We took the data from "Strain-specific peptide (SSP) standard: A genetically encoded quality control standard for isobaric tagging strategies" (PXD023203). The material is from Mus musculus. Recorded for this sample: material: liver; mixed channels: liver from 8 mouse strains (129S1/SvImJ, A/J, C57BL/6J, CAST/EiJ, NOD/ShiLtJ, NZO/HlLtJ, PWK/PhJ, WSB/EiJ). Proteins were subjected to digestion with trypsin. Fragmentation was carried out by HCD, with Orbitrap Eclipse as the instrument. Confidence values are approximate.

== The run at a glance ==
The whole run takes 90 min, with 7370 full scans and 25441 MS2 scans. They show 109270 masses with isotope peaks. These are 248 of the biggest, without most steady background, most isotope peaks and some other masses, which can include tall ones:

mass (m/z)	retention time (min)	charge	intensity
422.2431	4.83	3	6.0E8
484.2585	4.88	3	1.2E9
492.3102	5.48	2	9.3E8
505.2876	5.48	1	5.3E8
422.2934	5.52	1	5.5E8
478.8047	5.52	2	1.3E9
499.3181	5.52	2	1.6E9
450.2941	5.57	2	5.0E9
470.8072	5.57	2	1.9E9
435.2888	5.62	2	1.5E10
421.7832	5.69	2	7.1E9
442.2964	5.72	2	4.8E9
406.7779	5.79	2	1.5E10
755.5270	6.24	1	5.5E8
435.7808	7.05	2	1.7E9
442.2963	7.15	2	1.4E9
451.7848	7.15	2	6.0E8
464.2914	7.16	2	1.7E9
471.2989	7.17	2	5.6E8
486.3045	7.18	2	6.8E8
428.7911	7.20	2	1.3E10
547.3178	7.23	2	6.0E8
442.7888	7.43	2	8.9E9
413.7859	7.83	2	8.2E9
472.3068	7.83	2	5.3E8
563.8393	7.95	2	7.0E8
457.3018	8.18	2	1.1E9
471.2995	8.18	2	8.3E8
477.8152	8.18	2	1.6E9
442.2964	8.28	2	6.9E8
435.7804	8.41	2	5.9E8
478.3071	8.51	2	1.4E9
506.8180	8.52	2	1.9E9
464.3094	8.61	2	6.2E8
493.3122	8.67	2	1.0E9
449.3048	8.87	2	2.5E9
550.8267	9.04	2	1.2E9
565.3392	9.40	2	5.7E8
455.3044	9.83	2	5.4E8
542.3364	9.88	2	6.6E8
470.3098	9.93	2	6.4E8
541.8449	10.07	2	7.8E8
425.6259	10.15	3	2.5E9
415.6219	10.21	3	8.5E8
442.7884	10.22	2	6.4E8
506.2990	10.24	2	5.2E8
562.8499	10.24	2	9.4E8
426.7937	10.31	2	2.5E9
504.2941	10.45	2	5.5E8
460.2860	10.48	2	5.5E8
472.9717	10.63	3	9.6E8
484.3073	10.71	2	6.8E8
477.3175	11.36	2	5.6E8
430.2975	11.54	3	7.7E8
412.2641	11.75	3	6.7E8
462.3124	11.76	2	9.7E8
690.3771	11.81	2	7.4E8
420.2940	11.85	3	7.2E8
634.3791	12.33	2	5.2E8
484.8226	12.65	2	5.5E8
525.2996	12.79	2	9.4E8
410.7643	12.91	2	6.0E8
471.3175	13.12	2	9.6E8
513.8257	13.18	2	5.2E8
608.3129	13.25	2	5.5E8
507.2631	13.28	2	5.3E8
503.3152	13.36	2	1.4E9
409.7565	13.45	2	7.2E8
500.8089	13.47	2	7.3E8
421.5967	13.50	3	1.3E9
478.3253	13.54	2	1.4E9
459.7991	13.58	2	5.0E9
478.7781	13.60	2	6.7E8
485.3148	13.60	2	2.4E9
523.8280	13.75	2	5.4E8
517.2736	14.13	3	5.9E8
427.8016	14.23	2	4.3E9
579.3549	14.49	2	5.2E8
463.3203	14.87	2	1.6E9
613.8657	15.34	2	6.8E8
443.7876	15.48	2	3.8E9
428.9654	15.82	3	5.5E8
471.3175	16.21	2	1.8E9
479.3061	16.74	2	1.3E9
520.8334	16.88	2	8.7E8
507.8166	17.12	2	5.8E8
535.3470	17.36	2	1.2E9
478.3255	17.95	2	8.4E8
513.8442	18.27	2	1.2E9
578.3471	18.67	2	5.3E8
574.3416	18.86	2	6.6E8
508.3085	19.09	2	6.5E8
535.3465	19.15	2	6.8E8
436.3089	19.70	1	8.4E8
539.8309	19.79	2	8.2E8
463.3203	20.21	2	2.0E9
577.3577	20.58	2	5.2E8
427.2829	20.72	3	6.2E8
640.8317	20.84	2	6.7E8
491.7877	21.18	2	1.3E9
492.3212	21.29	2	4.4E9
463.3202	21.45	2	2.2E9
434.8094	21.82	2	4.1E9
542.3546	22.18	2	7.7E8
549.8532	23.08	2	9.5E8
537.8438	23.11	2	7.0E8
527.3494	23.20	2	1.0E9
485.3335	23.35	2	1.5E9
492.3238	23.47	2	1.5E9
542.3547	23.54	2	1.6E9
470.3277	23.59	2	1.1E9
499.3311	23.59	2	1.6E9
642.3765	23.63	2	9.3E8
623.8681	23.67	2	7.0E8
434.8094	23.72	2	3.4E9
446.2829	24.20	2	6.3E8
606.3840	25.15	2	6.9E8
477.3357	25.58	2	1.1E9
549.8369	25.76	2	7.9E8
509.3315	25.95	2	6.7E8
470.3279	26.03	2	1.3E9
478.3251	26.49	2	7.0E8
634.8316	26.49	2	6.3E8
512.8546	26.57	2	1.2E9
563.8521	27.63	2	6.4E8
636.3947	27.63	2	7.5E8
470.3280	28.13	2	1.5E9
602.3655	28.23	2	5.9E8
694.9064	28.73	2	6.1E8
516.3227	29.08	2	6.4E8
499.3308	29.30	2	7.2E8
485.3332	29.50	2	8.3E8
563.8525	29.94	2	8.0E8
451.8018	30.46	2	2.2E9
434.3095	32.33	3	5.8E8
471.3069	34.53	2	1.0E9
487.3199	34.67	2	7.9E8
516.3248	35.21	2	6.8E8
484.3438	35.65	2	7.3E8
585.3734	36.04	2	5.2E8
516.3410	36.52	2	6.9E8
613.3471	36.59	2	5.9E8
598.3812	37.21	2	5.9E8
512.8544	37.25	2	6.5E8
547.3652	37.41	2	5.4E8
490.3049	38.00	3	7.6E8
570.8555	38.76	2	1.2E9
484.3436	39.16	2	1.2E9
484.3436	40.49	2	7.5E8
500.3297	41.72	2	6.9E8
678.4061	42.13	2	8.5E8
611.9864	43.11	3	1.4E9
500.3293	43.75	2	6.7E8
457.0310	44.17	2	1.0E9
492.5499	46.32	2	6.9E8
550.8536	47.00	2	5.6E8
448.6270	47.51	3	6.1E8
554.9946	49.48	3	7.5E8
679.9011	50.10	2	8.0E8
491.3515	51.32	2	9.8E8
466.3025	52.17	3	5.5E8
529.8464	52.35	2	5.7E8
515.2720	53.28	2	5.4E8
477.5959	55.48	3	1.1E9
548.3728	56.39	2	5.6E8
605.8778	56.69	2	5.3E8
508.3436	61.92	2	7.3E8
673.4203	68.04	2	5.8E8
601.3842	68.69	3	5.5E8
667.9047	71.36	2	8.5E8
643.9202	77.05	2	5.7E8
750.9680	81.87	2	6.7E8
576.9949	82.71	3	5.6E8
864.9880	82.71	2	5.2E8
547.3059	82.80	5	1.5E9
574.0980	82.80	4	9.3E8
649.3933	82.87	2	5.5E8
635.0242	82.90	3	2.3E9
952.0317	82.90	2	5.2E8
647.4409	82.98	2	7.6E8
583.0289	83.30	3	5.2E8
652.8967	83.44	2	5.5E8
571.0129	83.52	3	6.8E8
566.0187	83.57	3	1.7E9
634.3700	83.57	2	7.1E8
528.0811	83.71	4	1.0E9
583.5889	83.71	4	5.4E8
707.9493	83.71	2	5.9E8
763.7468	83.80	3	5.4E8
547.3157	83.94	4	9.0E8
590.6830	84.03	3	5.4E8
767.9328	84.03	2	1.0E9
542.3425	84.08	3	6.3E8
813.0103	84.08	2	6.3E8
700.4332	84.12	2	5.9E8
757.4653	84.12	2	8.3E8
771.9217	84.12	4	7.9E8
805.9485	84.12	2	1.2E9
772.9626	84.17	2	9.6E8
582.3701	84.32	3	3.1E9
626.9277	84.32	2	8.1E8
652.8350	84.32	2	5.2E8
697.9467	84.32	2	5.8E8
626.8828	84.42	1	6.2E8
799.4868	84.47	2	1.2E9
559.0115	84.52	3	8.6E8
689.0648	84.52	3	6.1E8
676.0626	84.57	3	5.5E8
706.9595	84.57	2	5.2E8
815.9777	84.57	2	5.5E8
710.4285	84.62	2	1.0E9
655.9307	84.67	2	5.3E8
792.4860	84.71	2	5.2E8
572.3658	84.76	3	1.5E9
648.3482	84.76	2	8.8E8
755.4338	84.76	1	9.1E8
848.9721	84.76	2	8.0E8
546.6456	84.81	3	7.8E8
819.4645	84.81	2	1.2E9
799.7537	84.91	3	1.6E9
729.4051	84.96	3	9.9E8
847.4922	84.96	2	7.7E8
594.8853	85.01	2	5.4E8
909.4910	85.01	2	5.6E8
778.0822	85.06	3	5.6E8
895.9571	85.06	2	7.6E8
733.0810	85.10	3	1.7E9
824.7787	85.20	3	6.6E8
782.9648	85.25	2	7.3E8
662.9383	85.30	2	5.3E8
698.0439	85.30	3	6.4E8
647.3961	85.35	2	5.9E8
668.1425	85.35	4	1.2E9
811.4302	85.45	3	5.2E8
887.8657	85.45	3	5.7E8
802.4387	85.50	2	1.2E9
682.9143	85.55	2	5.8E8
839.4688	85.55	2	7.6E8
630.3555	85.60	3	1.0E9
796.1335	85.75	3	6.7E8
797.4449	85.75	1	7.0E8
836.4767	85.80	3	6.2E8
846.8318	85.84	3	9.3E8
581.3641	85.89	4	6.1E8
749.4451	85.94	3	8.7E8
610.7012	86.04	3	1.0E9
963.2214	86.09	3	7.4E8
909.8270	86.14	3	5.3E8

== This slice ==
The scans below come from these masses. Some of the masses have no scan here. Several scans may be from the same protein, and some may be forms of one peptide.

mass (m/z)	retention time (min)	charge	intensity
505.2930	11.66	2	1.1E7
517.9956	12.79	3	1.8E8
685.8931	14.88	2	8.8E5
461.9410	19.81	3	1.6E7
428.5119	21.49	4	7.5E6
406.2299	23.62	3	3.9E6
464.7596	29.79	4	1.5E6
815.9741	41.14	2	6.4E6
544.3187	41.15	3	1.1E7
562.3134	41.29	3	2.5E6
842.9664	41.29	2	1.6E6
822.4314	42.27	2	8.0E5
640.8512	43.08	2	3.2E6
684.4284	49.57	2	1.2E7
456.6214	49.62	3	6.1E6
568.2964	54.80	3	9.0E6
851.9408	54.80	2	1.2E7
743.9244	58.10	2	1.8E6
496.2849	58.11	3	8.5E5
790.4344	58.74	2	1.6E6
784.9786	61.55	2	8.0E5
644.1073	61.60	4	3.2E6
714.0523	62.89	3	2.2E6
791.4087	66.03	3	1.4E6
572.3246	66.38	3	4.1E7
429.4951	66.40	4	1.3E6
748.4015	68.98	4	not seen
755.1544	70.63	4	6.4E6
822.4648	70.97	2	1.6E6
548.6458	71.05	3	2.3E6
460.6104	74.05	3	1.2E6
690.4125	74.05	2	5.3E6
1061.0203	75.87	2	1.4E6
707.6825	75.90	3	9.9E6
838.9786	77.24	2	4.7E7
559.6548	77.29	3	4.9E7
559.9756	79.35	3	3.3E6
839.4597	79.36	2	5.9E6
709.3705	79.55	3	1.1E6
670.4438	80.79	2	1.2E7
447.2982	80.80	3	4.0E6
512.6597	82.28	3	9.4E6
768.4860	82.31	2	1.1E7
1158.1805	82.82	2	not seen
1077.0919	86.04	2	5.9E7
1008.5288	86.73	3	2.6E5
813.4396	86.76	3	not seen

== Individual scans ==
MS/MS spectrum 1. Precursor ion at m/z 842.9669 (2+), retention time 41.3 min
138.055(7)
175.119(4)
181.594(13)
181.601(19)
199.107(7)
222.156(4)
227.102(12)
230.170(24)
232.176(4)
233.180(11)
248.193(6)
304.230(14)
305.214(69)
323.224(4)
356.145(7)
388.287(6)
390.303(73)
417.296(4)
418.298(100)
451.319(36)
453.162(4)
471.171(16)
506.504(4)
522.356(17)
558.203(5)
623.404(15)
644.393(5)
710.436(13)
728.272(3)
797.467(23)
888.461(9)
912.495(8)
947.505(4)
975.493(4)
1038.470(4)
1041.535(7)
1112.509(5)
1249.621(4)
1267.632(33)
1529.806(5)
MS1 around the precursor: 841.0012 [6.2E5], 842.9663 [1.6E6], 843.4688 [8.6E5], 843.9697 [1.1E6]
Peak identities:
- 451.319: y(1) +K[TMTpro]
- 522.356: y(2) +A
- 623.404: y(3) +T
- 710.436: y(4) +S
- 797.467: y(5) +S
- 912.495: y(6) +D
- 1041.535: y(7) +E
- 1267.632: y(9) +PE
- 418.298: b(1) +[TMTpro]-L
- 644.393: b(3) +PE
- 888.461: b(5) +ED
- 975.493: b(6) +S
- 1249.621: y(9)-18
- 390.303: a(1)
- 947.505: a(6)
- 199.107: int PE-28
- 227.102: int PE
- 356.145: int PEE
- 471.171: int PEED
- 558.203: int PEEDS
- 305.214: cleaved tag
Shortlist:
  [TMTpro]-LPEEDSSTAK[TMTpro]: confident, 99%

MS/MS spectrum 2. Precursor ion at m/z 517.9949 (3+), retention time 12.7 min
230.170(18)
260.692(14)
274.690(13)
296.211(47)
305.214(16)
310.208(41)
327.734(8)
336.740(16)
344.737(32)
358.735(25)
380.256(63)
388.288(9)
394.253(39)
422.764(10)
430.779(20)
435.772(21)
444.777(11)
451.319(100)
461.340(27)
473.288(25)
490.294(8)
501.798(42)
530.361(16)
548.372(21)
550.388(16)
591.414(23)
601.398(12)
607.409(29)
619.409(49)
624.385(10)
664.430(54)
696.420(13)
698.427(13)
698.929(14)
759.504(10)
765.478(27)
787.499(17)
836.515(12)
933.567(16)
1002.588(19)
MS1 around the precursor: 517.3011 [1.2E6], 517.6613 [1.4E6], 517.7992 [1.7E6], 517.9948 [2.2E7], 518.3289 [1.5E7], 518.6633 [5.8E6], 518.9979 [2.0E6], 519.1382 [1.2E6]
Peak identities:
- 451.319: y(1) +K[TMTpro]
- 548.372: y(2) +P
- 274.690: y(2)^2
- 1002.588: b(6)
- 530.361: y(2)-18
- 305.214: cleaved tag
Shortlist:
  [TMTpro]-M[Oxidation]PLLLNPK[TMTpro] selected as M+2: unlikely, 20%
  [TMTpro]-ISGVQVNVK[TMTpro]: unlikely, 15%
Another sequence also explains some of the peaks.

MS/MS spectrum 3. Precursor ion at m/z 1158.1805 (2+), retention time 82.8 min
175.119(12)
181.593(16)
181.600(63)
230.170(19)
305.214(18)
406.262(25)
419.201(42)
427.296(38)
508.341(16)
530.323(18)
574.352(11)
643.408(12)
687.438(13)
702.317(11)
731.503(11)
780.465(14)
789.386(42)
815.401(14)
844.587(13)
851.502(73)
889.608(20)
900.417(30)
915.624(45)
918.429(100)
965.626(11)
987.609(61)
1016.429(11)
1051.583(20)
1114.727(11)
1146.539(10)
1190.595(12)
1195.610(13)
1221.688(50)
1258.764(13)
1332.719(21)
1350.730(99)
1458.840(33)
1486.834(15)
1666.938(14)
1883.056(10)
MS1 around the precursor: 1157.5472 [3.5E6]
Peak identities: no ion series assigned
Shortlist: no reliable match

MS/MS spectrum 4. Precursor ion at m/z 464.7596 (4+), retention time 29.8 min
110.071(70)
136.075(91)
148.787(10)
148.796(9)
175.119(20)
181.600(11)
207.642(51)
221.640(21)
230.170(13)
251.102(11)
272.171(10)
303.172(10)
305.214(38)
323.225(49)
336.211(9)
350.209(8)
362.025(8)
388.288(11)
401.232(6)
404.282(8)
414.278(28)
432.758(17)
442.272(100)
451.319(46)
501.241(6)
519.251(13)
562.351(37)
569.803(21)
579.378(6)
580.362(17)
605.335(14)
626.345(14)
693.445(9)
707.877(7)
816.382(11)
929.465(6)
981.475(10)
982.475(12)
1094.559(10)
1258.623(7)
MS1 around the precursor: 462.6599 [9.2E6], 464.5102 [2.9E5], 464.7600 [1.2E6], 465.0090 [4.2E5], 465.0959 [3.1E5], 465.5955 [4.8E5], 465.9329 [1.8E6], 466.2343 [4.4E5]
Peak identities: no ion series assigned
Shortlist: no confident match

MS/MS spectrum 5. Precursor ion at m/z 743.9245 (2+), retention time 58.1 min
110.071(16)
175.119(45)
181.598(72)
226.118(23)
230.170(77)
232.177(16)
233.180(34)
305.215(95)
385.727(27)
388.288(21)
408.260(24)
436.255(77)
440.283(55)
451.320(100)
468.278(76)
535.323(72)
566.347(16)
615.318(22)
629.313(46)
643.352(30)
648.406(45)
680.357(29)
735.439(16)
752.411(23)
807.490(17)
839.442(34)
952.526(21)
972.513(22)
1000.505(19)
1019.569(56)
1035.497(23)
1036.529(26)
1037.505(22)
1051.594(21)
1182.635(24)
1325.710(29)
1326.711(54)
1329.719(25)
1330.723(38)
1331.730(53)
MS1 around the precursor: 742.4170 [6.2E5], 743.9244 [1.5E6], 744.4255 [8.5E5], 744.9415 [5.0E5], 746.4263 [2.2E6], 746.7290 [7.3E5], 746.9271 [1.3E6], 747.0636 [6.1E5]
Peak identities:
- 451.320: y(1) +K[TMTpro]
- 566.347: y(2) +D
- 752.411: y(4) +GE
- 839.442: y(5) +S
- 952.526: y(6) +L
- 1051.594: y(7) +V
- 436.255: b(1) +[TMTpro]-M
- 535.323: b(2) +V
- 648.406: b(3) +L
- 735.439: b(4) +S
- 1036.529: b(7) +GED
- 408.260: a(1)
- 305.215: cleaved tag
Shortlist:
  [TMTpro]-MVLSGEDK[TMTpro]: confident, 99%

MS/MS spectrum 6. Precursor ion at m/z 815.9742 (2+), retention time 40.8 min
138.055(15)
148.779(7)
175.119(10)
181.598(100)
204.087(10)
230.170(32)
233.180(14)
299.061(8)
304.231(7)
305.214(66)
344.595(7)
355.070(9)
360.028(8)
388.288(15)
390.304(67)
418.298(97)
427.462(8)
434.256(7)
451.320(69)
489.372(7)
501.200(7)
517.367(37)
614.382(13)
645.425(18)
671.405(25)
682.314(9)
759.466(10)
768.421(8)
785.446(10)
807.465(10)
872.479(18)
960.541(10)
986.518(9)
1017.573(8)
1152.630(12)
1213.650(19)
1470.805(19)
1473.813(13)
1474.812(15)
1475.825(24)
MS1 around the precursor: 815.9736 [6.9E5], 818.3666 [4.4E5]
Peak identities:
- 451.320: y(1) +K[TMTpro]
- 614.382: y(2) +Y
- 671.405: y(3) +G
- 785.446: y(4) +N
- 872.479: y(5) +S
- 986.518: y(6) +N
- 1213.650: y(8) +VQ
- 418.298: b(1) +[TMTpro]-I
- 517.367: b(2) +V
- 645.425: b(3) +Q
- 759.466: b(4) +N
- 960.541: b(6) +SN
- 1017.573: b(7) +G
- 768.421: y(4)-17
- 390.304: a(1)
- 489.372: a(2)
- 807.465: p-17^2
- 305.214: cleaved tag
Shortlist:
  [TMTpro]-IVQNSNGYK[TMTpro]: confident, 99%

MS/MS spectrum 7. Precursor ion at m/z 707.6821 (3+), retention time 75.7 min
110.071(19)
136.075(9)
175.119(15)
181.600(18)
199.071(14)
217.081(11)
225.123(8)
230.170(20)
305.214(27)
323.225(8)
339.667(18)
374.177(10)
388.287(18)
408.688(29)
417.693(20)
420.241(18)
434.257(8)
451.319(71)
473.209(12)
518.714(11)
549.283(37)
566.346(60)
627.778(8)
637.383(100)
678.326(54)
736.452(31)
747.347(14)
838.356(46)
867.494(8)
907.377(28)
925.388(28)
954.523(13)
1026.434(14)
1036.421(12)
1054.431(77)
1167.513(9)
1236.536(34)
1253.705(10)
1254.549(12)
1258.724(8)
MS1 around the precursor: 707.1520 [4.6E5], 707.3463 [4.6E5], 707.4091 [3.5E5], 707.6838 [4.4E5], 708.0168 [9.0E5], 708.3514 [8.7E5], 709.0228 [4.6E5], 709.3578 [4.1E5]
Peak identities:
- 451.319: y(1) +K[TMTpro]
- 566.346: y(2) +D
- 637.383: y(3) +A
- 736.452: y(4) +V
- 867.494: y(5) +M
- 954.523: y(6) +S
- 420.241: b(1) +[TMTpro]-D
- 549.283: b(2) +E
- 678.326: b(3) +E
- 838.356: b(4) +C[Carbamidomethyl]
- 925.388: b(5) +S
- 1054.431: b(6) +E
- 1167.513: b(7) +L
- 1254.549: b(8) +S
- 907.377: b(5)-18
- 1036.421: b(6)-18
- 1236.536: b(8)-18
- 1026.434: a(6)
- 199.071: int SE-18
- 217.081: int SE
- 305.214: cleaved tag
Shortlist:
  [TMTpro]-DEEC[Carbamidomethyl]SELSMVADK[TMTpro]: confident, 99%

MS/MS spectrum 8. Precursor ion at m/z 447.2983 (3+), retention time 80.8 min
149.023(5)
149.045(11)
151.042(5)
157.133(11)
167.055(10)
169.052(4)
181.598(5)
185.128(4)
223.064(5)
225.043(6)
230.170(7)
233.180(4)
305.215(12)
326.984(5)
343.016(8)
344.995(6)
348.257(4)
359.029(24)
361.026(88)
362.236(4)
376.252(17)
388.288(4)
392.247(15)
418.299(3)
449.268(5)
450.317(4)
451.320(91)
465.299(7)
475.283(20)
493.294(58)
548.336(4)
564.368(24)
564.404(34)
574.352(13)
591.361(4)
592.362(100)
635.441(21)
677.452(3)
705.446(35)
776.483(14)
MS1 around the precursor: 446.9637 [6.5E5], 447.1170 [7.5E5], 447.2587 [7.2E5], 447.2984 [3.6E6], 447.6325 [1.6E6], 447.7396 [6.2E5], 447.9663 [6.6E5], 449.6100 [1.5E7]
Peak identities:
- 451.320: y(1) +K[TMTpro]
- 564.404: y(2) +L
- 635.441: y(3) +A
- 392.247: b(1) +[TMTpro]-S
- 493.294: b(2) +T
- 592.362: b(3) +V
- 705.446: b(4) +L
- 776.483: b(5) +A
- 475.283: b(2)-18
- 574.352: b(3)-18
- 465.299: a(2)
- 564.368: a(3)
- 677.452: a(4)
- 157.133: int LA-28
- 185.128: int LA
- 305.215: cleaved tag
Shortlist:
  [TMTpro]-STVLALK[TMTpro]: confident, 99%

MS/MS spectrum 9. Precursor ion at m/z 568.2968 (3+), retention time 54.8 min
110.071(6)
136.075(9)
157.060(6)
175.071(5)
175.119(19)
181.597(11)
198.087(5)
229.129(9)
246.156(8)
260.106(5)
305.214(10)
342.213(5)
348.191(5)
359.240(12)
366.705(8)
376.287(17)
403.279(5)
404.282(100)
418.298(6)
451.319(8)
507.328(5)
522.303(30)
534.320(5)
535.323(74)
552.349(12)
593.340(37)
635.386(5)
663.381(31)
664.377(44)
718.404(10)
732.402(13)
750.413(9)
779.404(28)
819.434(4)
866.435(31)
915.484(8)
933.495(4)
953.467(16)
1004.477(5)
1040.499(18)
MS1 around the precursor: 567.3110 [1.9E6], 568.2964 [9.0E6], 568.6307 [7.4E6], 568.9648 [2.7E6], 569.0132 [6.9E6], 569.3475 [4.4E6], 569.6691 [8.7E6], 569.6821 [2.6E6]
Peak identities:
- 175.119: y(1) +R
- 246.156: y(2) +A
- 359.240: y(3) +L
- 522.303: y(4) +Y
- 593.340: y(5) +A
- 664.377: y(6) +A
- 779.404: y(7) +D
- 866.435: y(8) +S
- 953.467: y(9) +S
- 1040.499: y(10) +S
- 404.282: b(1) +[TMTpro]-V
- 535.323: b(2) +M
- 663.381: b(3) +Q
- 750.413: b(4) +S
- 229.129: y(2)-17
- 342.213: y(3)-17
- 732.402: b(4)-18
- 819.434: b(5)-18
- 376.287: a(1)
- 507.328: a(2)
- 635.386: a(3)
- 157.060: int SS-18
- 175.071: int SS
- 260.106: int MQ
- 348.191: int AYL
- 136.075: Imm-Y
- 305.214: cleaved tag
Shortlist:
  [TMTpro]-VMQSSSDAAYLAR: confident, 99%

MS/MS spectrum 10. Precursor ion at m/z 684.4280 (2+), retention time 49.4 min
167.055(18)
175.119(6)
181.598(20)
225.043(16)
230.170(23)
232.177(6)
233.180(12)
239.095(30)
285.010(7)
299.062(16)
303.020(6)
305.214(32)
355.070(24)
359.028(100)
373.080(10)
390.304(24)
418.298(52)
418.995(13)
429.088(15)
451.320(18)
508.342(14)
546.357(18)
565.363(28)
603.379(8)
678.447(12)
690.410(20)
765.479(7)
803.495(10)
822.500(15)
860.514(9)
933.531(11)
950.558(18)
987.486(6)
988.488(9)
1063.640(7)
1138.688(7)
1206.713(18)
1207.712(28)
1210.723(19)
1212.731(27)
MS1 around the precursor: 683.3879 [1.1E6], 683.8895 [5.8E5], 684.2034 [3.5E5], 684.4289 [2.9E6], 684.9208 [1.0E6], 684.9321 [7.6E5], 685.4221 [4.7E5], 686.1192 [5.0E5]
Peak identities:
- 451.320: y(1) +K[TMTpro]
- 508.342: y(2) +G
- 565.363: y(3) +G
- 678.447: y(4) +L
- 765.479: y(5) +S
- 822.500: y(6) +G
- 950.558: y(7) +Q
- 418.298: b(1) +[TMTpro]-I
- 546.357: b(2) +Q
- 603.379: b(3) +G
- 690.410: b(4) +S
- 803.495: b(5) +L
- 860.514: b(6) +G
- 933.531: y(7)-17
- 390.304: a(1)
- 305.214: cleaved tag
Shortlist:
  [TMTpro]-IQGSLGGK[TMTpro]: confident, 99%

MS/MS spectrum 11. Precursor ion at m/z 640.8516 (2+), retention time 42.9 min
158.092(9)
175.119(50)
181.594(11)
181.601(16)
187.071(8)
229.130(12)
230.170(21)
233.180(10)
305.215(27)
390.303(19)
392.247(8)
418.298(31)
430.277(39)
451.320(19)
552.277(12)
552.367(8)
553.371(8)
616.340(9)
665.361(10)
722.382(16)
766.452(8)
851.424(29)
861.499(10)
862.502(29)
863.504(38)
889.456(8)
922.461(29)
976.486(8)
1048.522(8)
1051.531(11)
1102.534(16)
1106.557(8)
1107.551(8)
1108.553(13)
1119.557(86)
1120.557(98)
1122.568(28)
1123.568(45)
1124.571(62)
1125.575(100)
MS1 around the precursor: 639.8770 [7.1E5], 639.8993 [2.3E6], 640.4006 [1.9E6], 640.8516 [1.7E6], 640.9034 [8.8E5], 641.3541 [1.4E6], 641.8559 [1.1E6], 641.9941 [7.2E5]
Peak identities:
- 175.119: y(1) +R
- 430.277: y(4) +ALA
- 616.340: y(6) +GE
- 889.456: y(8) +C[Carbamidomethyl]L
- 392.247: b(1) +[TMTpro]-S
- 552.277: b(2) +C[Carbamidomethyl]
- 665.361: b(3) +L
- 722.382: b(4) +G
- 851.424: b(5) +E
- 922.461: b(6) +A
- 158.092: y(1)-17
- 229.130: y(2)-17
- 305.215: cleaved tag
Shortlist:
  [TMTpro]-SC[Carbamidomethyl]LGEALAR: confident, 98%

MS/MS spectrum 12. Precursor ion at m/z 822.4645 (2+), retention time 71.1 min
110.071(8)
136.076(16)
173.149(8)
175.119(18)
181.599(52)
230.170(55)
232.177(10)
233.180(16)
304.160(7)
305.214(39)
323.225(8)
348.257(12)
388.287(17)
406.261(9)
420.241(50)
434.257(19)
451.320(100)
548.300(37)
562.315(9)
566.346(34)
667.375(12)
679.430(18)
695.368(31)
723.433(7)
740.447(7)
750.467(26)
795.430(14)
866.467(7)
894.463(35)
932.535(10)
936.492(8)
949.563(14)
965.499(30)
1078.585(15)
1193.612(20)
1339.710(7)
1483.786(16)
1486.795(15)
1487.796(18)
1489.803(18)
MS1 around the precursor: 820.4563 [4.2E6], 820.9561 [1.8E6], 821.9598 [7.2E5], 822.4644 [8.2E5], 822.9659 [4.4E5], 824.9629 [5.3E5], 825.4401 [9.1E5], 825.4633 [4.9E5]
Peak identities:
- 451.320: y(1) +K[TMTpro]
- 566.346: y(2) +D
- 679.430: y(3) +L
- 750.467: y(4) +A
- 949.563: y(6) +QA
- 420.241: b(1) +[TMTpro]-D
- 548.300: b(2) +Q
- 695.368: b(3) +F
- 894.463: b(5) +QA
- 965.499: b(6) +A
- 1078.585: b(7) +L
- 1193.612: b(8) +D
- 932.535: y(6)-17
- 667.375: a(3)
- 866.467: a(5)
- 305.214: cleaved tag
Shortlist:
  [TMTpro]-DQFQAALDK[TMTpro]: confident, 99%

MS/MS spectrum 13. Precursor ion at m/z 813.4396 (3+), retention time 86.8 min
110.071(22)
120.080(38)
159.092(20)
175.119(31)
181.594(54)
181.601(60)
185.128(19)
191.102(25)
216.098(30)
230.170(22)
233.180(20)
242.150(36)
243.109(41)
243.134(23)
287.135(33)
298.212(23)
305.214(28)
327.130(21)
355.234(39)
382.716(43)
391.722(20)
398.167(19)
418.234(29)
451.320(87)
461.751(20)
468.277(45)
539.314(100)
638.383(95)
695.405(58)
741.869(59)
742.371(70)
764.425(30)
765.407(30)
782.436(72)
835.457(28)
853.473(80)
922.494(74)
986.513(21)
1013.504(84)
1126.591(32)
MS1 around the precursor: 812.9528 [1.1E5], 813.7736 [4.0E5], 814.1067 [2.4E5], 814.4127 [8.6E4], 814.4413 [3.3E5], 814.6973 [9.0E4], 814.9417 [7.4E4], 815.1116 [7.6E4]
Peak identities:
- 191.102: y(2) +TA
- 468.277: b(1) +[TMTpro]-Y
- 539.314: b(2) +A
- 638.383: b(3) +V
- 695.405: b(4) +G
- 782.436: b(5) +S
- 853.473: b(6) +A
- 1013.504: b(7) +C[Carbamidomethyl]
- 1126.591: b(8) +I
- 287.135: y(3)-18
- 764.425: b(5)-18
- 835.457: b(6)-18
- 185.128: int IA
- 216.098: int NT
- 242.150: int IQ
- 243.109: int QN
- 298.212: int IAL
- 355.234: int IIQ
- 305.214: cleaved tag
Shortlist:
  [TMTpro]-YAVGSAC[Carbamidomethyl]IGGGQGIALIIQNTA: probable, 90%

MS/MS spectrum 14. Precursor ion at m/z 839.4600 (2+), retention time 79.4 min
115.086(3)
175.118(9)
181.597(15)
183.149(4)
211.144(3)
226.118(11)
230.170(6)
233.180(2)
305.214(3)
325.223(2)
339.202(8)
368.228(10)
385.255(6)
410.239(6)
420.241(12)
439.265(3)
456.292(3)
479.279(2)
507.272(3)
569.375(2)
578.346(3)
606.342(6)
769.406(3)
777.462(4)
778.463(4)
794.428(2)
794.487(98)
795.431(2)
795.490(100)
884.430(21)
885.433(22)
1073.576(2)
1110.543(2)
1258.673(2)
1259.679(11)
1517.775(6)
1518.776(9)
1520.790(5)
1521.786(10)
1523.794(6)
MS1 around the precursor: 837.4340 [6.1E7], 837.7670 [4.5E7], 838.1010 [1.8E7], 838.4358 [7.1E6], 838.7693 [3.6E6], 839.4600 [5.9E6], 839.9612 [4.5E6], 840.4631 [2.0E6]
Peak identities:
- 175.118: y(1) +R
- 385.255: y(3) +PL
- 456.292: y(4) +A
- 569.375: y(5) +L
- 794.487: y(7) +PQ
- 1258.673: y(11)
- 420.241: b(1) +[TMTpro]-D
- 507.272: b(2) +S
- 606.342: b(3) +V
- 769.406: b(4) +Y
- 884.430: b(5) +D
- 368.228: y(3)-17
- 439.265: y(4)-17
- 777.462: y(7)-17
- 479.279: a(2)
- 578.346: a(3)
- 183.149: int PL-28
- 211.144: int PL
- 226.118: int PQ
- 339.202: int PQL
- 410.239: int PQLA
- 305.214: cleaved tag
- 795.490: y(7) isotope
- 885.433: b(5) isotope
Shortlist:
  [TMTpro]-DSVYDPQLAPLR: confident, 99%

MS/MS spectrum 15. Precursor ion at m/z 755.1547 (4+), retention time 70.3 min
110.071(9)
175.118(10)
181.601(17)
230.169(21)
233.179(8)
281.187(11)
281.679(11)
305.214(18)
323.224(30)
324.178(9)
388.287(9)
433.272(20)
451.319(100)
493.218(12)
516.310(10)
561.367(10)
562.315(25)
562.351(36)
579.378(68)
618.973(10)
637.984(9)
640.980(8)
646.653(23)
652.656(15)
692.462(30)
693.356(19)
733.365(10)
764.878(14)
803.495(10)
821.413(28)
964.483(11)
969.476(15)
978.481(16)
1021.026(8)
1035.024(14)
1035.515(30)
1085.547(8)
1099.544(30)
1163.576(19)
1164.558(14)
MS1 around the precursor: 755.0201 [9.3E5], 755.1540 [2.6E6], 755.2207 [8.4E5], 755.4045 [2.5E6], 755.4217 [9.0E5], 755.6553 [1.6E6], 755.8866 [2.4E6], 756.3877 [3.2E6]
Peak identities:
- 451.319: y(1) +K[TMTpro]
- 579.378: y(2) +Q
- 692.462: y(3) +L
- 433.272: b(1) +[TMTpro]-Q
- 562.315: b(2) +T[Formyl]
- 693.356: b(3) +M
- 821.413: b(4) +Q
- 1035.515: b(6) +VD
- 1164.558: b(7) +E
- 764.878: b(10)^2 +HAR
- 618.973: b(13)^3 +PQT
- 978.481: b(14)^2 +T
- 652.656: b(14)^3
- 1035.024: b(15)^2 +L
- 1099.544: b(16)^2 +E
- 733.365: b(16)^3
- 1163.576: b(17)^2 +Q
- 561.367: y(2)-18
- 562.351: y(2)-17
- 281.679: y(2)-17^2
- 803.495: y(4)-17
- 969.476: b(14)-18^2
- 110.071: Imm-H
- 305.214: cleaved tag
Shortlist:
  [TMTpro]-QT[Formyl]MQVDEHARPQTTLEQLQK[TMTpro]: probable, 90%

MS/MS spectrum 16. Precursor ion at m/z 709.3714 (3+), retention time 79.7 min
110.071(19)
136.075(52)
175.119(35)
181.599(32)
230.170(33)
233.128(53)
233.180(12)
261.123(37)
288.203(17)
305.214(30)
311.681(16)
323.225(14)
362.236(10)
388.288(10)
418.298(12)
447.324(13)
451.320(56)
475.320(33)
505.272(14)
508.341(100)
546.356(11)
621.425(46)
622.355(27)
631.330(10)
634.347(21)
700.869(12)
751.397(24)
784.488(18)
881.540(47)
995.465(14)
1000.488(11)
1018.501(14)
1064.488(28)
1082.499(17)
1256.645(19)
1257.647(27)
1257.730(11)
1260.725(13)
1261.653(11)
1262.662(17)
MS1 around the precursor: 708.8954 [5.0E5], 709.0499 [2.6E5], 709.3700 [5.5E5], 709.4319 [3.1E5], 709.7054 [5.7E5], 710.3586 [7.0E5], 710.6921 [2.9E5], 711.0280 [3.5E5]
Peak identities:
- 451.320: y(1) +K[TMTpro]
- 508.341: y(2) +G
- 621.425: y(3) +I
- 784.488: y(4) +Y
- 881.540: y(5) +P
- 362.236: b(1) +[TMTpro]-G
- 475.320: b(2) +I
- 622.355: b(3) +M[Oxidation]
- 751.397: b(4) +E
- 995.465: b(6) +ED
- 1082.499: b(7) +S
- 1018.501: b(7)-64
- 1064.488: b(7)-18
- 447.324: a(2)
- 233.128: int IM[Oxidation]-28
- 261.123: int IM[Oxidation]
- 136.075: Imm-Y
- 305.214: cleaved tag
Shortlist:
  [TMTpro]-GIM[Oxidation]EEDSYPYIGK[TMTpro]: confident, 99%

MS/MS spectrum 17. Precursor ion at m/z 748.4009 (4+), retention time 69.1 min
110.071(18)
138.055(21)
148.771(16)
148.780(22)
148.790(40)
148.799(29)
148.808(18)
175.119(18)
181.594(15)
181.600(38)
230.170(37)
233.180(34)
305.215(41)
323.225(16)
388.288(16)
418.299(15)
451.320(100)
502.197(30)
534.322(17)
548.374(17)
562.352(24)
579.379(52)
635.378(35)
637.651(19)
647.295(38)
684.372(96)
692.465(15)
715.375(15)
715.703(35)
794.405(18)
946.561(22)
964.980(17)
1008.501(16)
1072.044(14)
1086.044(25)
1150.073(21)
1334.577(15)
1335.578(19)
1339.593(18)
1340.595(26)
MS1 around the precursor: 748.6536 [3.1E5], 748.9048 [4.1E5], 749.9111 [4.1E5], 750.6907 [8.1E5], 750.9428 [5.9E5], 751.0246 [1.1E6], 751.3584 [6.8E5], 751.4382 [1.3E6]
Compared with scan 15, this peptide measures about 27.02 Da lighter. The peaks in common include scan 15's y(1), y(2) and y(3). Moved by the same mass, divided by the ion's charge: scan 15's b(4) to 794.405, b(6) to 1008.501, b(14)^2 to 964.980, b(16)^2 to 1086.044, b(17)^2 to 1150.073.
Peak identities:
- 451.320: y(1) +K[TMTpro]
- 579.379: y(2) +Q
- 692.465: y(3) +L
- 534.322: b(2) +[TMTpro]-QT
- 794.405: b(4) +MQ[Deamidated]
- 1008.501: b(6) +VD
- 964.980: b(14)^2
- 1086.044: b(16)^2 +LE
- 1150.073: b(17)^2 +Q
- 562.352: y(2)-17
- 110.071: Imm-H
- 305.215: cleaved tag
Shortlist:
  [TMTpro]-QTMQ[Deamidated]VDEHARPQTTLEQLQK[TMTpro]: probable, 85%

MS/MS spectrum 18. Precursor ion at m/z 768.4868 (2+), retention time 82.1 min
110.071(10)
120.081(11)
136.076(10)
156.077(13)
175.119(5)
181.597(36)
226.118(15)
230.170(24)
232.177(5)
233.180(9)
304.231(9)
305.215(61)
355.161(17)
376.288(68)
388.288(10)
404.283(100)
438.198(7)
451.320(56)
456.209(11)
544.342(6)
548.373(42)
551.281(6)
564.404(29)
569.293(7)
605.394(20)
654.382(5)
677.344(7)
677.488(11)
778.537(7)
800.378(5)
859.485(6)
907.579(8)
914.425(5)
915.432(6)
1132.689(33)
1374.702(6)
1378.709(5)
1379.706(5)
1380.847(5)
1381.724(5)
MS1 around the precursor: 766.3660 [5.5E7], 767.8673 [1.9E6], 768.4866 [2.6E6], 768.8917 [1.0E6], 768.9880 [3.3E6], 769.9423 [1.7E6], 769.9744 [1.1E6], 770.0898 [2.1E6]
Peak identities:
- 451.320: y(1) +K[TMTpro]
- 564.404: y(2) +L
- 677.488: y(3) +L
- 778.537: y(4) +T
- 907.579: y(5) +E
- 1132.689: y(7) +PQ
- 404.283: b(1) +[TMTpro]-V
- 859.485: b(5)
- 376.288: a(1)
- 226.118: int PQ
- 355.161: int PQE
- 456.209: int PQET
- 569.293: int PQETL
- 305.215: cleaved tag
Shortlist:
  [TMTpro]-VPQETLLK[TMTpro]: confident, 99%

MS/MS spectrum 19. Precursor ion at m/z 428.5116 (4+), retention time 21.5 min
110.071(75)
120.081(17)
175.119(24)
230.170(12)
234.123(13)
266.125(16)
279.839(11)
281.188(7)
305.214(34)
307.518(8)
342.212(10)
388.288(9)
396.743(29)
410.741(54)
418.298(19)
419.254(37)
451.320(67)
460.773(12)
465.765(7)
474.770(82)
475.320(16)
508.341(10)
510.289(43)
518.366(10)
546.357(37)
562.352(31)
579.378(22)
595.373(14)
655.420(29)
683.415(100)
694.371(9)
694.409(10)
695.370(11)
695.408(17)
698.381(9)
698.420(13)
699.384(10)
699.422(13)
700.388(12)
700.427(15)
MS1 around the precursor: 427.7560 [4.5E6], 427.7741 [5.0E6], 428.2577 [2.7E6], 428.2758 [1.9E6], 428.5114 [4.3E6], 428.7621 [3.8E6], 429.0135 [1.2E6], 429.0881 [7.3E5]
Peak identities:
- 451.320: y(1) +K[TMTpro]
- 579.378: y(2) +Q
- 418.298: b(1) +[TMTpro]-L
- 475.320: b(2) +G
- 546.357: b(3) +A
- 683.415: b(4) +H
- 342.212: b(4)^2
- 410.741: b(5)^2 +H
- 474.770: b(6)^2 +Q
- 510.289: b(7)^2 +A
- 562.352: y(2)-17
- 465.765: b(6)-18^2
- 518.366: a(3)
- 655.420: a(4)
- 266.125: int HQ
- 110.071: Imm-H
- 305.214: cleaved tag
Shortlist:
  [TMTpro]-LGAHHQALQK[TMTpro]: confident, 99%

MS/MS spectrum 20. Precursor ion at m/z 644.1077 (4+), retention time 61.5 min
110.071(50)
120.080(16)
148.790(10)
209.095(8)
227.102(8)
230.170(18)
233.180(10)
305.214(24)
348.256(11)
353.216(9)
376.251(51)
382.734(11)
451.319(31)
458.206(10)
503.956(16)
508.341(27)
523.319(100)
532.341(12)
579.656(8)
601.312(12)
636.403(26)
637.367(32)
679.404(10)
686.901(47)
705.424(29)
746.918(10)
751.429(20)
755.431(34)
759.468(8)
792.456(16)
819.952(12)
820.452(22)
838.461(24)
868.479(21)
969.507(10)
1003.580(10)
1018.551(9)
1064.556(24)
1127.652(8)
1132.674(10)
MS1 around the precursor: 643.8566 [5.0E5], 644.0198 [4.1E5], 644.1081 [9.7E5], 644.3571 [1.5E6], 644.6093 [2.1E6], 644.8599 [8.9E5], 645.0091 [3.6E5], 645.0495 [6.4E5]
Peak identities:
- 451.319: y(1) +K[TMTpro]
- 508.341: y(2) +G
- 679.404: y(4) +GN
- 1003.580: y(7) +PIN
- 637.367: y(9)^2 +NR
- 686.901: y(10)^2 +V
- 755.431: y(11)^2 +H
- 503.956: y(11)^3
- 819.952: y(12)^2 +E
- 868.479: y(13)^2 +P
- 969.507: y(15)^2 +S[Formyl]S
- 376.251: b(1) +[TMTpro]-A
- 523.319: b(2) +F
- 636.403: b(3) +L
- 751.429: b(4) +S[Formyl]
- 838.461: b(5) +S
- 1064.556: b(7) +PE
- 601.312: b(8)^2 +H
- 746.918: y(11)-17^2
- 820.452: b(5)-18
- 348.256: a(1)
- 209.095: int PE-18
- 227.102: int PE
- 110.071: Imm-H
- 120.080: Imm-F
- 305.214: cleaved tag
Shortlist:
  [TMTpro]-AFLS[Formyl]SPEHVNRPINGNGK[TMTpro]: possible, 55%
  [TMTpro]-AFLSS[Formyl]PEHVNRPINGNGK[TMTpro]: unlikely, 35%
Same sequence; the site is what is uncertain.

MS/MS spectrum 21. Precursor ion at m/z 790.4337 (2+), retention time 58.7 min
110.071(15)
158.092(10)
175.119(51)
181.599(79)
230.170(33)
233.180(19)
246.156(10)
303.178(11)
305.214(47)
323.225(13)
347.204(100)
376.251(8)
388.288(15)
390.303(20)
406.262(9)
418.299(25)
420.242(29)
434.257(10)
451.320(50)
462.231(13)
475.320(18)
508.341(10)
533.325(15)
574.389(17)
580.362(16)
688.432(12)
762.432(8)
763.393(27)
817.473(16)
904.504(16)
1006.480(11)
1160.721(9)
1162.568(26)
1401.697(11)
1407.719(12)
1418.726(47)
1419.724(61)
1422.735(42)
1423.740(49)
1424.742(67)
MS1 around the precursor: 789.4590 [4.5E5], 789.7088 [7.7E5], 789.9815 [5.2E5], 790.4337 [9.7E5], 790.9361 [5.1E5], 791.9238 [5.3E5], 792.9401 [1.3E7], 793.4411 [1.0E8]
Peak identities:
- 175.119: y(1) +R
- 246.156: y(2) +A
- 347.204: y(3) +T
- 462.231: y(4) +D
- 763.393: y(7) +SLT
- 1006.480: y(9) +NE
- 1162.568: y(11) +GV
- 418.299: b(1) +[TMTpro]-L
- 475.320: b(2) +G
- 574.389: b(3) +V
- 688.432: b(4) +N
- 817.473: b(5) +E
- 904.504: b(6) +S
- 158.092: y(1)-17
- 390.303: a(1)
- 305.214: cleaved tag
Shortlist:
  [TMTpro]-LGVNESLTDTAR: confident, 99%

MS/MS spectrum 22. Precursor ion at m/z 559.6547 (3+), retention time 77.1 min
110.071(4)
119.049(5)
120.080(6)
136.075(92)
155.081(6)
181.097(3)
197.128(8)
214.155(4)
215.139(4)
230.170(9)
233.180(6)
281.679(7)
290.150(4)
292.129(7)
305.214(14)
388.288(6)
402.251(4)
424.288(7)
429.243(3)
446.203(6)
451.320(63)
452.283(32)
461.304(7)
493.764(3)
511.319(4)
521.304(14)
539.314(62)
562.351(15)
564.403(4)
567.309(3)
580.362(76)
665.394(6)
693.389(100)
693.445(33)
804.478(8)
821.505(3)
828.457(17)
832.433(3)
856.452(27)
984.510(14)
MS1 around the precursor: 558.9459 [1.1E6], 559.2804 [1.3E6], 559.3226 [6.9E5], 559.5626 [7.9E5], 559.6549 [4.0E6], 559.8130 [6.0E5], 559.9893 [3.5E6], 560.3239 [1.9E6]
Peak identities:
- 451.320: y(1) +K[TMTpro]
- 580.362: y(2) +E
- 693.445: y(3) +I
- 821.505: y(4) +Q
- 452.283: b(1) +[TMTpro]-F
- 539.314: b(2) +S
- 693.389: b(4) +PG
- 856.452: b(5) +Y
- 984.510: b(6) +Q
- 562.351: y(2)-18
- 281.679: y(2)-18^2
- 804.478: y(4)-17
- 402.251: y(4)-18^2
- 424.288: a(1)
- 511.319: a(2)
- 665.394: a(4)
- 828.457: a(5)
- 155.081: int PG
- 292.129: int YQ
- 446.203: int PGYQ
- 120.080: Imm-F
- 136.075: Imm-Y
- 305.214: cleaved tag
Shortlist:
  [TMTpro]-FSPGYQIEK[TMTpro]: confident, 99%

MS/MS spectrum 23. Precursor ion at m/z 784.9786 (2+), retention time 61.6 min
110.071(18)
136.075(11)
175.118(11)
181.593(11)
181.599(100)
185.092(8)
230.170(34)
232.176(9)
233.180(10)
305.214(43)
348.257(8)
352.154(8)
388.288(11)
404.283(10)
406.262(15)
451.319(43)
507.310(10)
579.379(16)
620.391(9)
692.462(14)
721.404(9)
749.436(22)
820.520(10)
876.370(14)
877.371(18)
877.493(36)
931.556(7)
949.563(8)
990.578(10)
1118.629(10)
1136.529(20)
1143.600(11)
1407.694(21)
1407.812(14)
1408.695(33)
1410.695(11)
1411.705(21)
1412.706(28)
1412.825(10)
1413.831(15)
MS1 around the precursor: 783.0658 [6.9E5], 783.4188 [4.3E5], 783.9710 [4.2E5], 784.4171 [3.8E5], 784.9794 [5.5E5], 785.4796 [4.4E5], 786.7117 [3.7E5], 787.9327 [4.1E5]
Compared with scan 17, the neutral mass is about 1421.63 Da lighter. The peaks in common include scan 17's y(1), y(2) and y(3).
Peak identities:
- 451.319: y(1) +K[TMTpro]
- 579.379: y(2) +Q
- 692.462: y(3) +L
- 820.520: y(4) +Q
- 949.563: y(5) +E
- 406.262: b(1) +[TMTpro]-T
- 507.310: b(2) +T
- 620.391: b(3) +L
- 749.436: b(4) +E
- 877.493: b(5) +Q
- 990.578: b(6) +L
- 1118.629: b(7) +Q
- 931.556: y(5)-18
- 305.214: cleaved tag
Shortlist:
  [TMTpro]-TTLEQLQK[TMTpro]: confident, 99%

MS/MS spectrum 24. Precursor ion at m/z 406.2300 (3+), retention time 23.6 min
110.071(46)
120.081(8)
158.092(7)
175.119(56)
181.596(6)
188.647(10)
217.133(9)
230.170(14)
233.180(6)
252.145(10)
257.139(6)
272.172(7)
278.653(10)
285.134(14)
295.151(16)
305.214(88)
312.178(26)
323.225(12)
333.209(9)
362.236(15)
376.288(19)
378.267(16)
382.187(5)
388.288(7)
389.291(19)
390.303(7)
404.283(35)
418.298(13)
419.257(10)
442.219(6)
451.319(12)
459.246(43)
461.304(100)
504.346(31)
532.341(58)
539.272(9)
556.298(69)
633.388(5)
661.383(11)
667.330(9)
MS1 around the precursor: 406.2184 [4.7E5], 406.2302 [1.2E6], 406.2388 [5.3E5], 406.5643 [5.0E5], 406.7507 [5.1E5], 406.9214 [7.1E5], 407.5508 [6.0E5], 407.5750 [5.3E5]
Peak identities:
- 175.119: y(1) +R
- 312.178: y(2) +H
- 459.246: y(3) +F
- 556.298: y(4) +P
- 278.653: y(4)^2
- 404.283: b(1) +[TMTpro]-V
- 461.304: b(2) +G
- 532.341: b(3) +A
- 661.383: b(4) +E
- 158.092: y(1)-17
- 295.151: y(2)-17
- 442.219: y(3)-17
- 539.272: y(4)-17
- 667.330: y(5)-18
- 376.288: a(1)
- 504.346: a(3)
- 633.388: a(4)
- 257.139: int FH-28
- 285.134: int FH
- 382.187: int PFH
- 110.071: Imm-H
- 120.081: Imm-F
- 305.214: cleaved tag
Shortlist:
  [TMTpro]-VGAEPFHR: confident, 99%

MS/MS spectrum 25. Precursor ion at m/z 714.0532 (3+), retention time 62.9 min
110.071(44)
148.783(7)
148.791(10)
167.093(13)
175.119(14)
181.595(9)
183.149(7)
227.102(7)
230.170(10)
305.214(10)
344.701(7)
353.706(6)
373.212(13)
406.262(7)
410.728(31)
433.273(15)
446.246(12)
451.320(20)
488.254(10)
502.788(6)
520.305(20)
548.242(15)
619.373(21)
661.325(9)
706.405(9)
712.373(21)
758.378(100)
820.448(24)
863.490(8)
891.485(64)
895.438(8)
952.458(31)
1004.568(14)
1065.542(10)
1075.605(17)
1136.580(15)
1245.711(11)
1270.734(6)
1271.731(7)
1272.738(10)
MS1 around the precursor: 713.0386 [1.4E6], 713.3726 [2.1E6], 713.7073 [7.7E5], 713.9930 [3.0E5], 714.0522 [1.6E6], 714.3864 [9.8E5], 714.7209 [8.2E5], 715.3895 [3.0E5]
Peak identities:
- 175.119: y(1) +R
- 548.242: y(6)
- 661.325: y(7) +L
- 758.378: y(8) +P
- 895.438: y(9) +H
- 952.458: y(10) +G
- 1065.542: y(11) +L
- 1136.580: y(12) +A
- 406.262: b(1) +[TMTpro]-T
- 520.305: b(2) +N
- 619.373: b(3) +V
- 706.405: b(4) +S
- 820.448: b(6) +GG
- 891.485: b(7) +A
- 1004.568: b(8) +I
- 1075.605: b(9) +A
- 1245.711: b(11) +LG
- 863.490: a(7)
- 110.071: Imm-H
- 305.214: cleaved tag
Shortlist:
  [TMTpro]-TNVSGGAIALGHPLGGS[Formyl]GSR: possible, 45%
  [TMTpro]-TNVSGGAIALGHPLGGSGS[Formyl]R: possible, 45%
Same sequence; the site is what is uncertain.

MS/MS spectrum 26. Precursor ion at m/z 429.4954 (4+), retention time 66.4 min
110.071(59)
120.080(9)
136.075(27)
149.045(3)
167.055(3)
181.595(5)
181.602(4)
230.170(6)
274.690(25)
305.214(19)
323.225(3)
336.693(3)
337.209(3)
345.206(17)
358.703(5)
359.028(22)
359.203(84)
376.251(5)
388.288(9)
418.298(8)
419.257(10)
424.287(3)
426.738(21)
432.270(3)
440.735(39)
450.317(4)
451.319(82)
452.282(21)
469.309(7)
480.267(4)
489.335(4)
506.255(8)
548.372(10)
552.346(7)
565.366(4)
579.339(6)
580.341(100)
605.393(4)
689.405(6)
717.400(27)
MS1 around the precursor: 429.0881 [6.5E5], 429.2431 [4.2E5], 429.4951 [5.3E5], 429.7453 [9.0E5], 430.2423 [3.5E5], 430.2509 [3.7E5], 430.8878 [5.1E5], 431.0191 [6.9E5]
Peak identities:
- 451.319: y(1) +K[TMTpro]
- 548.372: y(2) +P
- 274.690: y(2)^2
- 605.393: y(3) +G
- 452.282: b(1) +[TMTpro]-F
- 580.341: b(2) +Q
- 717.400: b(3) +H
- 359.203: b(3)^2
- 440.735: b(4)^2 +Y
- 506.255: b(5)^2 +M
- 424.287: a(1)
- 552.346: a(2)
- 689.405: a(3)
- 110.071: Imm-H
- 120.080: Imm-F
- 136.075: Imm-Y
- 305.214: cleaved tag
Shortlist:
  [TMTpro]-FQHYMVGPK[TMTpro]: confident, 99%

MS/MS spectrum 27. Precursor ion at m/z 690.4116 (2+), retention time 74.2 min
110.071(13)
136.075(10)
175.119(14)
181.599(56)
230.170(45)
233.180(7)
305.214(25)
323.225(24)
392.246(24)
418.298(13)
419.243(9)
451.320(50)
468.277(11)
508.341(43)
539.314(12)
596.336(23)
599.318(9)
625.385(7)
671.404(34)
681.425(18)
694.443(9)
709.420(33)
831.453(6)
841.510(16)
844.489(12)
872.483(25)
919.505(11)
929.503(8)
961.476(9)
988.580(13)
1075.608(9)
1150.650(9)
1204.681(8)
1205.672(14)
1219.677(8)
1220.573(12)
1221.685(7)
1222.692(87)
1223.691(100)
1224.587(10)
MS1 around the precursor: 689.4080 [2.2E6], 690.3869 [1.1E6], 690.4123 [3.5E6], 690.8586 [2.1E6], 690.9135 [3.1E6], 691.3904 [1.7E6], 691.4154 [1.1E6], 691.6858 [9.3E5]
Peak identities:
- 451.320: y(1) +K[TMTpro]
- 508.341: y(2) +G
- 671.404: y(3) +Y
- 841.510: y(5) +GL
- 988.580: y(6) +F
- 392.246: b(1) +[TMTpro]-S
- 539.314: b(2) +F
- 596.336: b(3) +G
- 709.420: b(4) +L
- 872.483: b(5) +Y
- 929.503: b(6) +G
- 681.425: a(4)
- 844.489: a(5)
- 136.075: Imm-Y
- 305.214: cleaved tag
Shortlist:
  [TMTpro]-SFGLYGK[TMTpro]: confident, 99%

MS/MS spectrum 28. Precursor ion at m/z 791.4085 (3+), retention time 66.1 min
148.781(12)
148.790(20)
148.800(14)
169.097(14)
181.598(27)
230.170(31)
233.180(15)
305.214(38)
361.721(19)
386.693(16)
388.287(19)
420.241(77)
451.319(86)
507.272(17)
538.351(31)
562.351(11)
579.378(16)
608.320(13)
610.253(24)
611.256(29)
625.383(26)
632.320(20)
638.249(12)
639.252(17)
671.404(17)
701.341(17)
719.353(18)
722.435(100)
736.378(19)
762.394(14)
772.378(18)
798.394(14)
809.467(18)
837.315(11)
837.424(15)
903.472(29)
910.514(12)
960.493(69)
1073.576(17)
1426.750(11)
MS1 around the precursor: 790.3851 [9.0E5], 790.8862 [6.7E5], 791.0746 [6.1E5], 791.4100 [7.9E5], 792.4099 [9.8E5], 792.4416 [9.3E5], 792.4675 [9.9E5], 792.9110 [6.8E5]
Peak identities:
- 451.319: y(1) +K[TMTpro]
- 538.351: y(2) +S
- 625.383: y(3) +S
- 722.435: y(4) +P
- 361.721: y(4)^2
- 809.467: y(5) +S
- 910.514: y(6) +T
- 420.241: b(1) +[TMTpro]-D
- 632.320: b(3) +PD
- 719.353: b(4) +S
- 903.472: b(6) +AL
- 960.493: b(7) +G
- 1073.576: b(8) +I
- 701.341: b(4)-18
- 772.378: b(5)-18
- 305.214: cleaved tag
Shortlist:
  [TMTpro]-DPDSALGISDGETSPSSK[TMTpro] selected as M+1: confident, 99%

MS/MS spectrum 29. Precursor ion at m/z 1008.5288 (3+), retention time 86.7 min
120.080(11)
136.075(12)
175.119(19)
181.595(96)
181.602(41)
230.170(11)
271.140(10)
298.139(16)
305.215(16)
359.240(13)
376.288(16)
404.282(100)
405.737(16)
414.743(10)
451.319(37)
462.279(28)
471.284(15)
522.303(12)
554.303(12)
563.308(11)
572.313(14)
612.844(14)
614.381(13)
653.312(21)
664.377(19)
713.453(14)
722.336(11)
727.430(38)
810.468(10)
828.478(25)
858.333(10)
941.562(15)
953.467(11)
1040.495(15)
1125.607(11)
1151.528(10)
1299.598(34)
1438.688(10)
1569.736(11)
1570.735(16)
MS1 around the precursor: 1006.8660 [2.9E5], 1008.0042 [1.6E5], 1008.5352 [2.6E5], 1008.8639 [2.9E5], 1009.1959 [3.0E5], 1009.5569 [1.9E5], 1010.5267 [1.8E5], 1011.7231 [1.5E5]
Compared with scan 9, the neutral mass is about 1320.70 Da heavier. The peaks in common include scan 9's b(1), y(1), y(3), y(4), y(6), y(9) and y(10).
Peak identities:
- 175.119: y(1) +R
- 359.240: y(3) +LA
- 522.303: y(4) +Y
- 664.377: y(6) +AA
- 953.467: y(9) +SSD
- 1040.495: y(10) +S
- 1299.598: y(12) +MQ
- 1569.736: y(15) +GNV
- 404.282: b(1) +[TMTpro]-V
- 727.430: b(4) +PPE
- 828.478: b(5) +T
- 941.562: b(6) +I
- 1151.528: y(11)-17
- 810.468: b(5)-18
- 1125.607: b(8)-18
- 376.288: a(1)
- 271.140: int VGN
- 653.312: int PPETID
- 136.075: Imm-Y
- 305.215: cleaved tag
- 1570.735: y(15) isotope
Shortlist:
  [TMTpro]-VPPETIDSVIVGNVMQSSSDAAYLAR: probable, 90%

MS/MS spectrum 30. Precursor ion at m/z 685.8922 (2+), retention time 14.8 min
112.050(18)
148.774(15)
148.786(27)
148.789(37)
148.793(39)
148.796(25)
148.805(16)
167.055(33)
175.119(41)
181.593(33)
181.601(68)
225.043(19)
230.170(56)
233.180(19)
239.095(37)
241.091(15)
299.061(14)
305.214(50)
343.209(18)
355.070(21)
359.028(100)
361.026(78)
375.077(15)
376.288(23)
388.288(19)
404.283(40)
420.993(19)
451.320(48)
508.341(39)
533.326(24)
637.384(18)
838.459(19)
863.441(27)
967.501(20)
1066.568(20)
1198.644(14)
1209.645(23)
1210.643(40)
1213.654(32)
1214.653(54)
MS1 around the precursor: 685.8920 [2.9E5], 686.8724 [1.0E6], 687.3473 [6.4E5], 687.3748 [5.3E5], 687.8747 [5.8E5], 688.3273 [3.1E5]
Peak identities:
- 451.320: y(1) +K[TMTpro]
- 508.341: y(2) +G
- 637.384: y(3) +E
- 838.459: y(5) +SN
- 967.501: y(6) +E
- 404.283: b(1) +[TMTpro]-V
- 533.326: b(2) +E
- 863.441: b(5) +SNE
- 376.288: a(1)
- 305.214: cleaved tag
Shortlist:
  [TMTpro]-VESNEGK[TMTpro]: confident, 99%

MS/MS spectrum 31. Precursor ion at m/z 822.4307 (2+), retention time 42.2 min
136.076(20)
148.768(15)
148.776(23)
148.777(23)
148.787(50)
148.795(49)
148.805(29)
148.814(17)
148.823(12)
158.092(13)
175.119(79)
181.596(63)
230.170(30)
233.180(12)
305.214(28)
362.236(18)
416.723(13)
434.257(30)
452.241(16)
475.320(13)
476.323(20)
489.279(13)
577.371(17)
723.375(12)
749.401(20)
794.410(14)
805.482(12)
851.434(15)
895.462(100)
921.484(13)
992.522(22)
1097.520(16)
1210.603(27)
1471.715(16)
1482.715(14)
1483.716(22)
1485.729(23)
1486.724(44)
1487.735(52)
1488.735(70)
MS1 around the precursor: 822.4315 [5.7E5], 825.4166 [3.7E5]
Peak identities:
- 175.119: y(1) +R
- 489.279: y(4) +QSV
- 723.375: y(6) +AY
- 794.410: y(7) +A
- 895.462: y(8) +T
- 1097.520: y(10) +SD
- 1210.603: y(11) +L
- 434.257: b(1) +[TMTpro]-E
- 749.401: b(4) +LSD
- 921.484: b(6) +TA
- 992.522: b(7) +A
- 158.092: y(1)-17
- 136.076: Imm-Y
- 305.214: cleaved tag
Shortlist:
  [TMTpro]-ELSDTAAYQSVR: confident, 99%

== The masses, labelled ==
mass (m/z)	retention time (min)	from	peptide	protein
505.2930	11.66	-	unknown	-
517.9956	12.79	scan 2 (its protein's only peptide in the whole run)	[TMTpro]-M[Oxidation]PLLLNPK[TMTpro] selected as M+2 (only a guess)	Musk, if the peptide is right (rests on one peptide)
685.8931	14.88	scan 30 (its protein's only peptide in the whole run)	[TMTpro]-VESNEGK[TMTpro]	C8b (rests on one peptide)
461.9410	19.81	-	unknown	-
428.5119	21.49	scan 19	[TMTpro]-LGAHHQALQK[TMTpro]	Ca5a
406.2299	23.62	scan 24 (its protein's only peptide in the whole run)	[TMTpro]-VGAEPFHR	Sdsl (rests on one peptide)
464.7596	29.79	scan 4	unknown	-
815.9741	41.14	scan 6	[TMTpro]-IVQNSNGYK[TMTpro]	Ugdh
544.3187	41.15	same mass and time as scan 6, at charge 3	[TMTpro]-IVQNSNGYK[TMTpro]	Ugdh
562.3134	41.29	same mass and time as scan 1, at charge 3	[TMTpro]-LPEEDSSTAK[TMTpro]	Mocs1
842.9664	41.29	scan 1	[TMTpro]-LPEEDSSTAK[TMTpro]	Mocs1
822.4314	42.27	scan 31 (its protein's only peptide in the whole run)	[TMTpro]-ELSDTAAYQSVR	Siae (rests on one peptide)
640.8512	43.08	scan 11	[TMTpro]-SC[Carbamidomethyl]LGEALAR	Cyp2d11 (or a close relative)
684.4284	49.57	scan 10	[TMTpro]-IQGSLGGK[TMTpro]	Acsl5
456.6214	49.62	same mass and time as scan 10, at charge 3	[TMTpro]-IQGSLGGK[TMTpro]	Acsl5
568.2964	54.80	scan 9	[TMTpro]-VMQSSSDAAYLAR	Acaa2
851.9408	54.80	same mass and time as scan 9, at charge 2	[TMTpro]-VMQSSSDAAYLAR	Acaa2
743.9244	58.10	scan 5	[TMTpro]-MVLSGEDK[TMTpro]	Hba (or a close relative)
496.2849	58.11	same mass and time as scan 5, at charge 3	[TMTpro]-MVLSGEDK[TMTpro]	Hba (or a close relative)
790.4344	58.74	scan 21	[TMTpro]-LGVNESLTDTAR	Otc
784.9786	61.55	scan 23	[TMTpro]-TTLEQLQK[TMTpro]	Acaa2
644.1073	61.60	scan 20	[TMTpro]-AFLS[Formyl]SPEHVNRPINGNGK[TMTpro] (site uncertain)	Gstp1 (or a close relative)
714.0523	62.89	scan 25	[TMTpro]-TNVSGGAIALGHPLGGS[Formyl]GSR (site uncertain)	Acaa2
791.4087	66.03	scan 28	[TMTpro]-DPDSALGISDGETSPSSK[TMTpro] selected as M+1	Cobll1
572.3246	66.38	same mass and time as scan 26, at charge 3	[TMTpro]-FQHYMVGPK[TMTpro]	Inmt
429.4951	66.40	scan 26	[TMTpro]-FQHYMVGPK[TMTpro]	Inmt
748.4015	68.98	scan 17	[TMTpro]-QTMQ[Deamidated]VDEHARPQTTLEQLQK[TMTpro]	Acaa2
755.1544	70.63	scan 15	[TMTpro]-QT[Formyl]MQVDEHARPQTTLEQLQK[TMTpro]	Acaa2
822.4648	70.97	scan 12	[TMTpro]-DQFQAALDK[TMTpro]	C4b (or a close relative)
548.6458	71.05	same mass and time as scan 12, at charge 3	[TMTpro]-DQFQAALDK[TMTpro]	C4b (or a close relative)
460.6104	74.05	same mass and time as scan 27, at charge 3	[TMTpro]-SFGLYGK[TMTpro]	a variant or close relative of Gstp1
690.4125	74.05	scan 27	[TMTpro]-SFGLYGK[TMTpro]	a variant or close relative of Gstp1
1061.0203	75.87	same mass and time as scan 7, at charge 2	[TMTpro]-DEEC[Carbamidomethyl]SELSMVADK[TMTpro]	Mup11 (or a close relative)
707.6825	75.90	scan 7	[TMTpro]-DEEC[Carbamidomethyl]SELSMVADK[TMTpro]	Mup11 (or a close relative)
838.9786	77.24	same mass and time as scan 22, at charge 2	[TMTpro]-FSPGYQIEK[TMTpro]	Ugt2b17
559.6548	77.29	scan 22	[TMTpro]-FSPGYQIEK[TMTpro]	Ugt2b17
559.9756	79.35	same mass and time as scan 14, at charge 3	[TMTpro]-DSVYDPQLAPLR	Ca5a
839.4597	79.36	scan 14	[TMTpro]-DSVYDPQLAPLR	Ca5a
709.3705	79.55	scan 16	[TMTpro]-GIM[Oxidation]EEDSYPYIGK[TMTpro]	Ctsh
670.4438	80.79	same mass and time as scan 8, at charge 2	[TMTpro]-STVLALK[TMTpro]	Dcxr
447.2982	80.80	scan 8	[TMTpro]-STVLALK[TMTpro]	Dcxr
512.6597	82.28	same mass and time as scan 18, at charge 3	[TMTpro]-VPQETLLK[TMTpro]	Sephs2
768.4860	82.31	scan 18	[TMTpro]-VPQETLLK[TMTpro]	Sephs2
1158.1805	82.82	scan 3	unknown	-
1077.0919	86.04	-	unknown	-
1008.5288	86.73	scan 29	[TMTpro]-VPPETIDSVIVGNVMQSSSDAAYLAR	Acaa2
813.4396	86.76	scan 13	[TMTpro]-YAVGSAC[Carbamidomethyl]IGGGQGIALIIQNTA	Acaa2

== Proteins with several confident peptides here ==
- Scans 9, 13, 15, 17, 23, 25 and 29: 6 peptides of 3-ketoacyl-CoA thiolase, mitochondrial (Acaa2, Q8BWT1). These scans cover residues 46-71, 215-234, 341-360 and 376-397 of its 397 residues.
- Scans 14 and 19: 2 peptides of Carbonic anhydrase 5A, mitochondrial (Ca5a, P23589). These scans cover residues 67-78 and 180-189 of its 299 residues.
- Scans 20 and 27: 2 peptides of Glutathione S-transferase P 1 (Gstp1, P19157) or of its close relatives.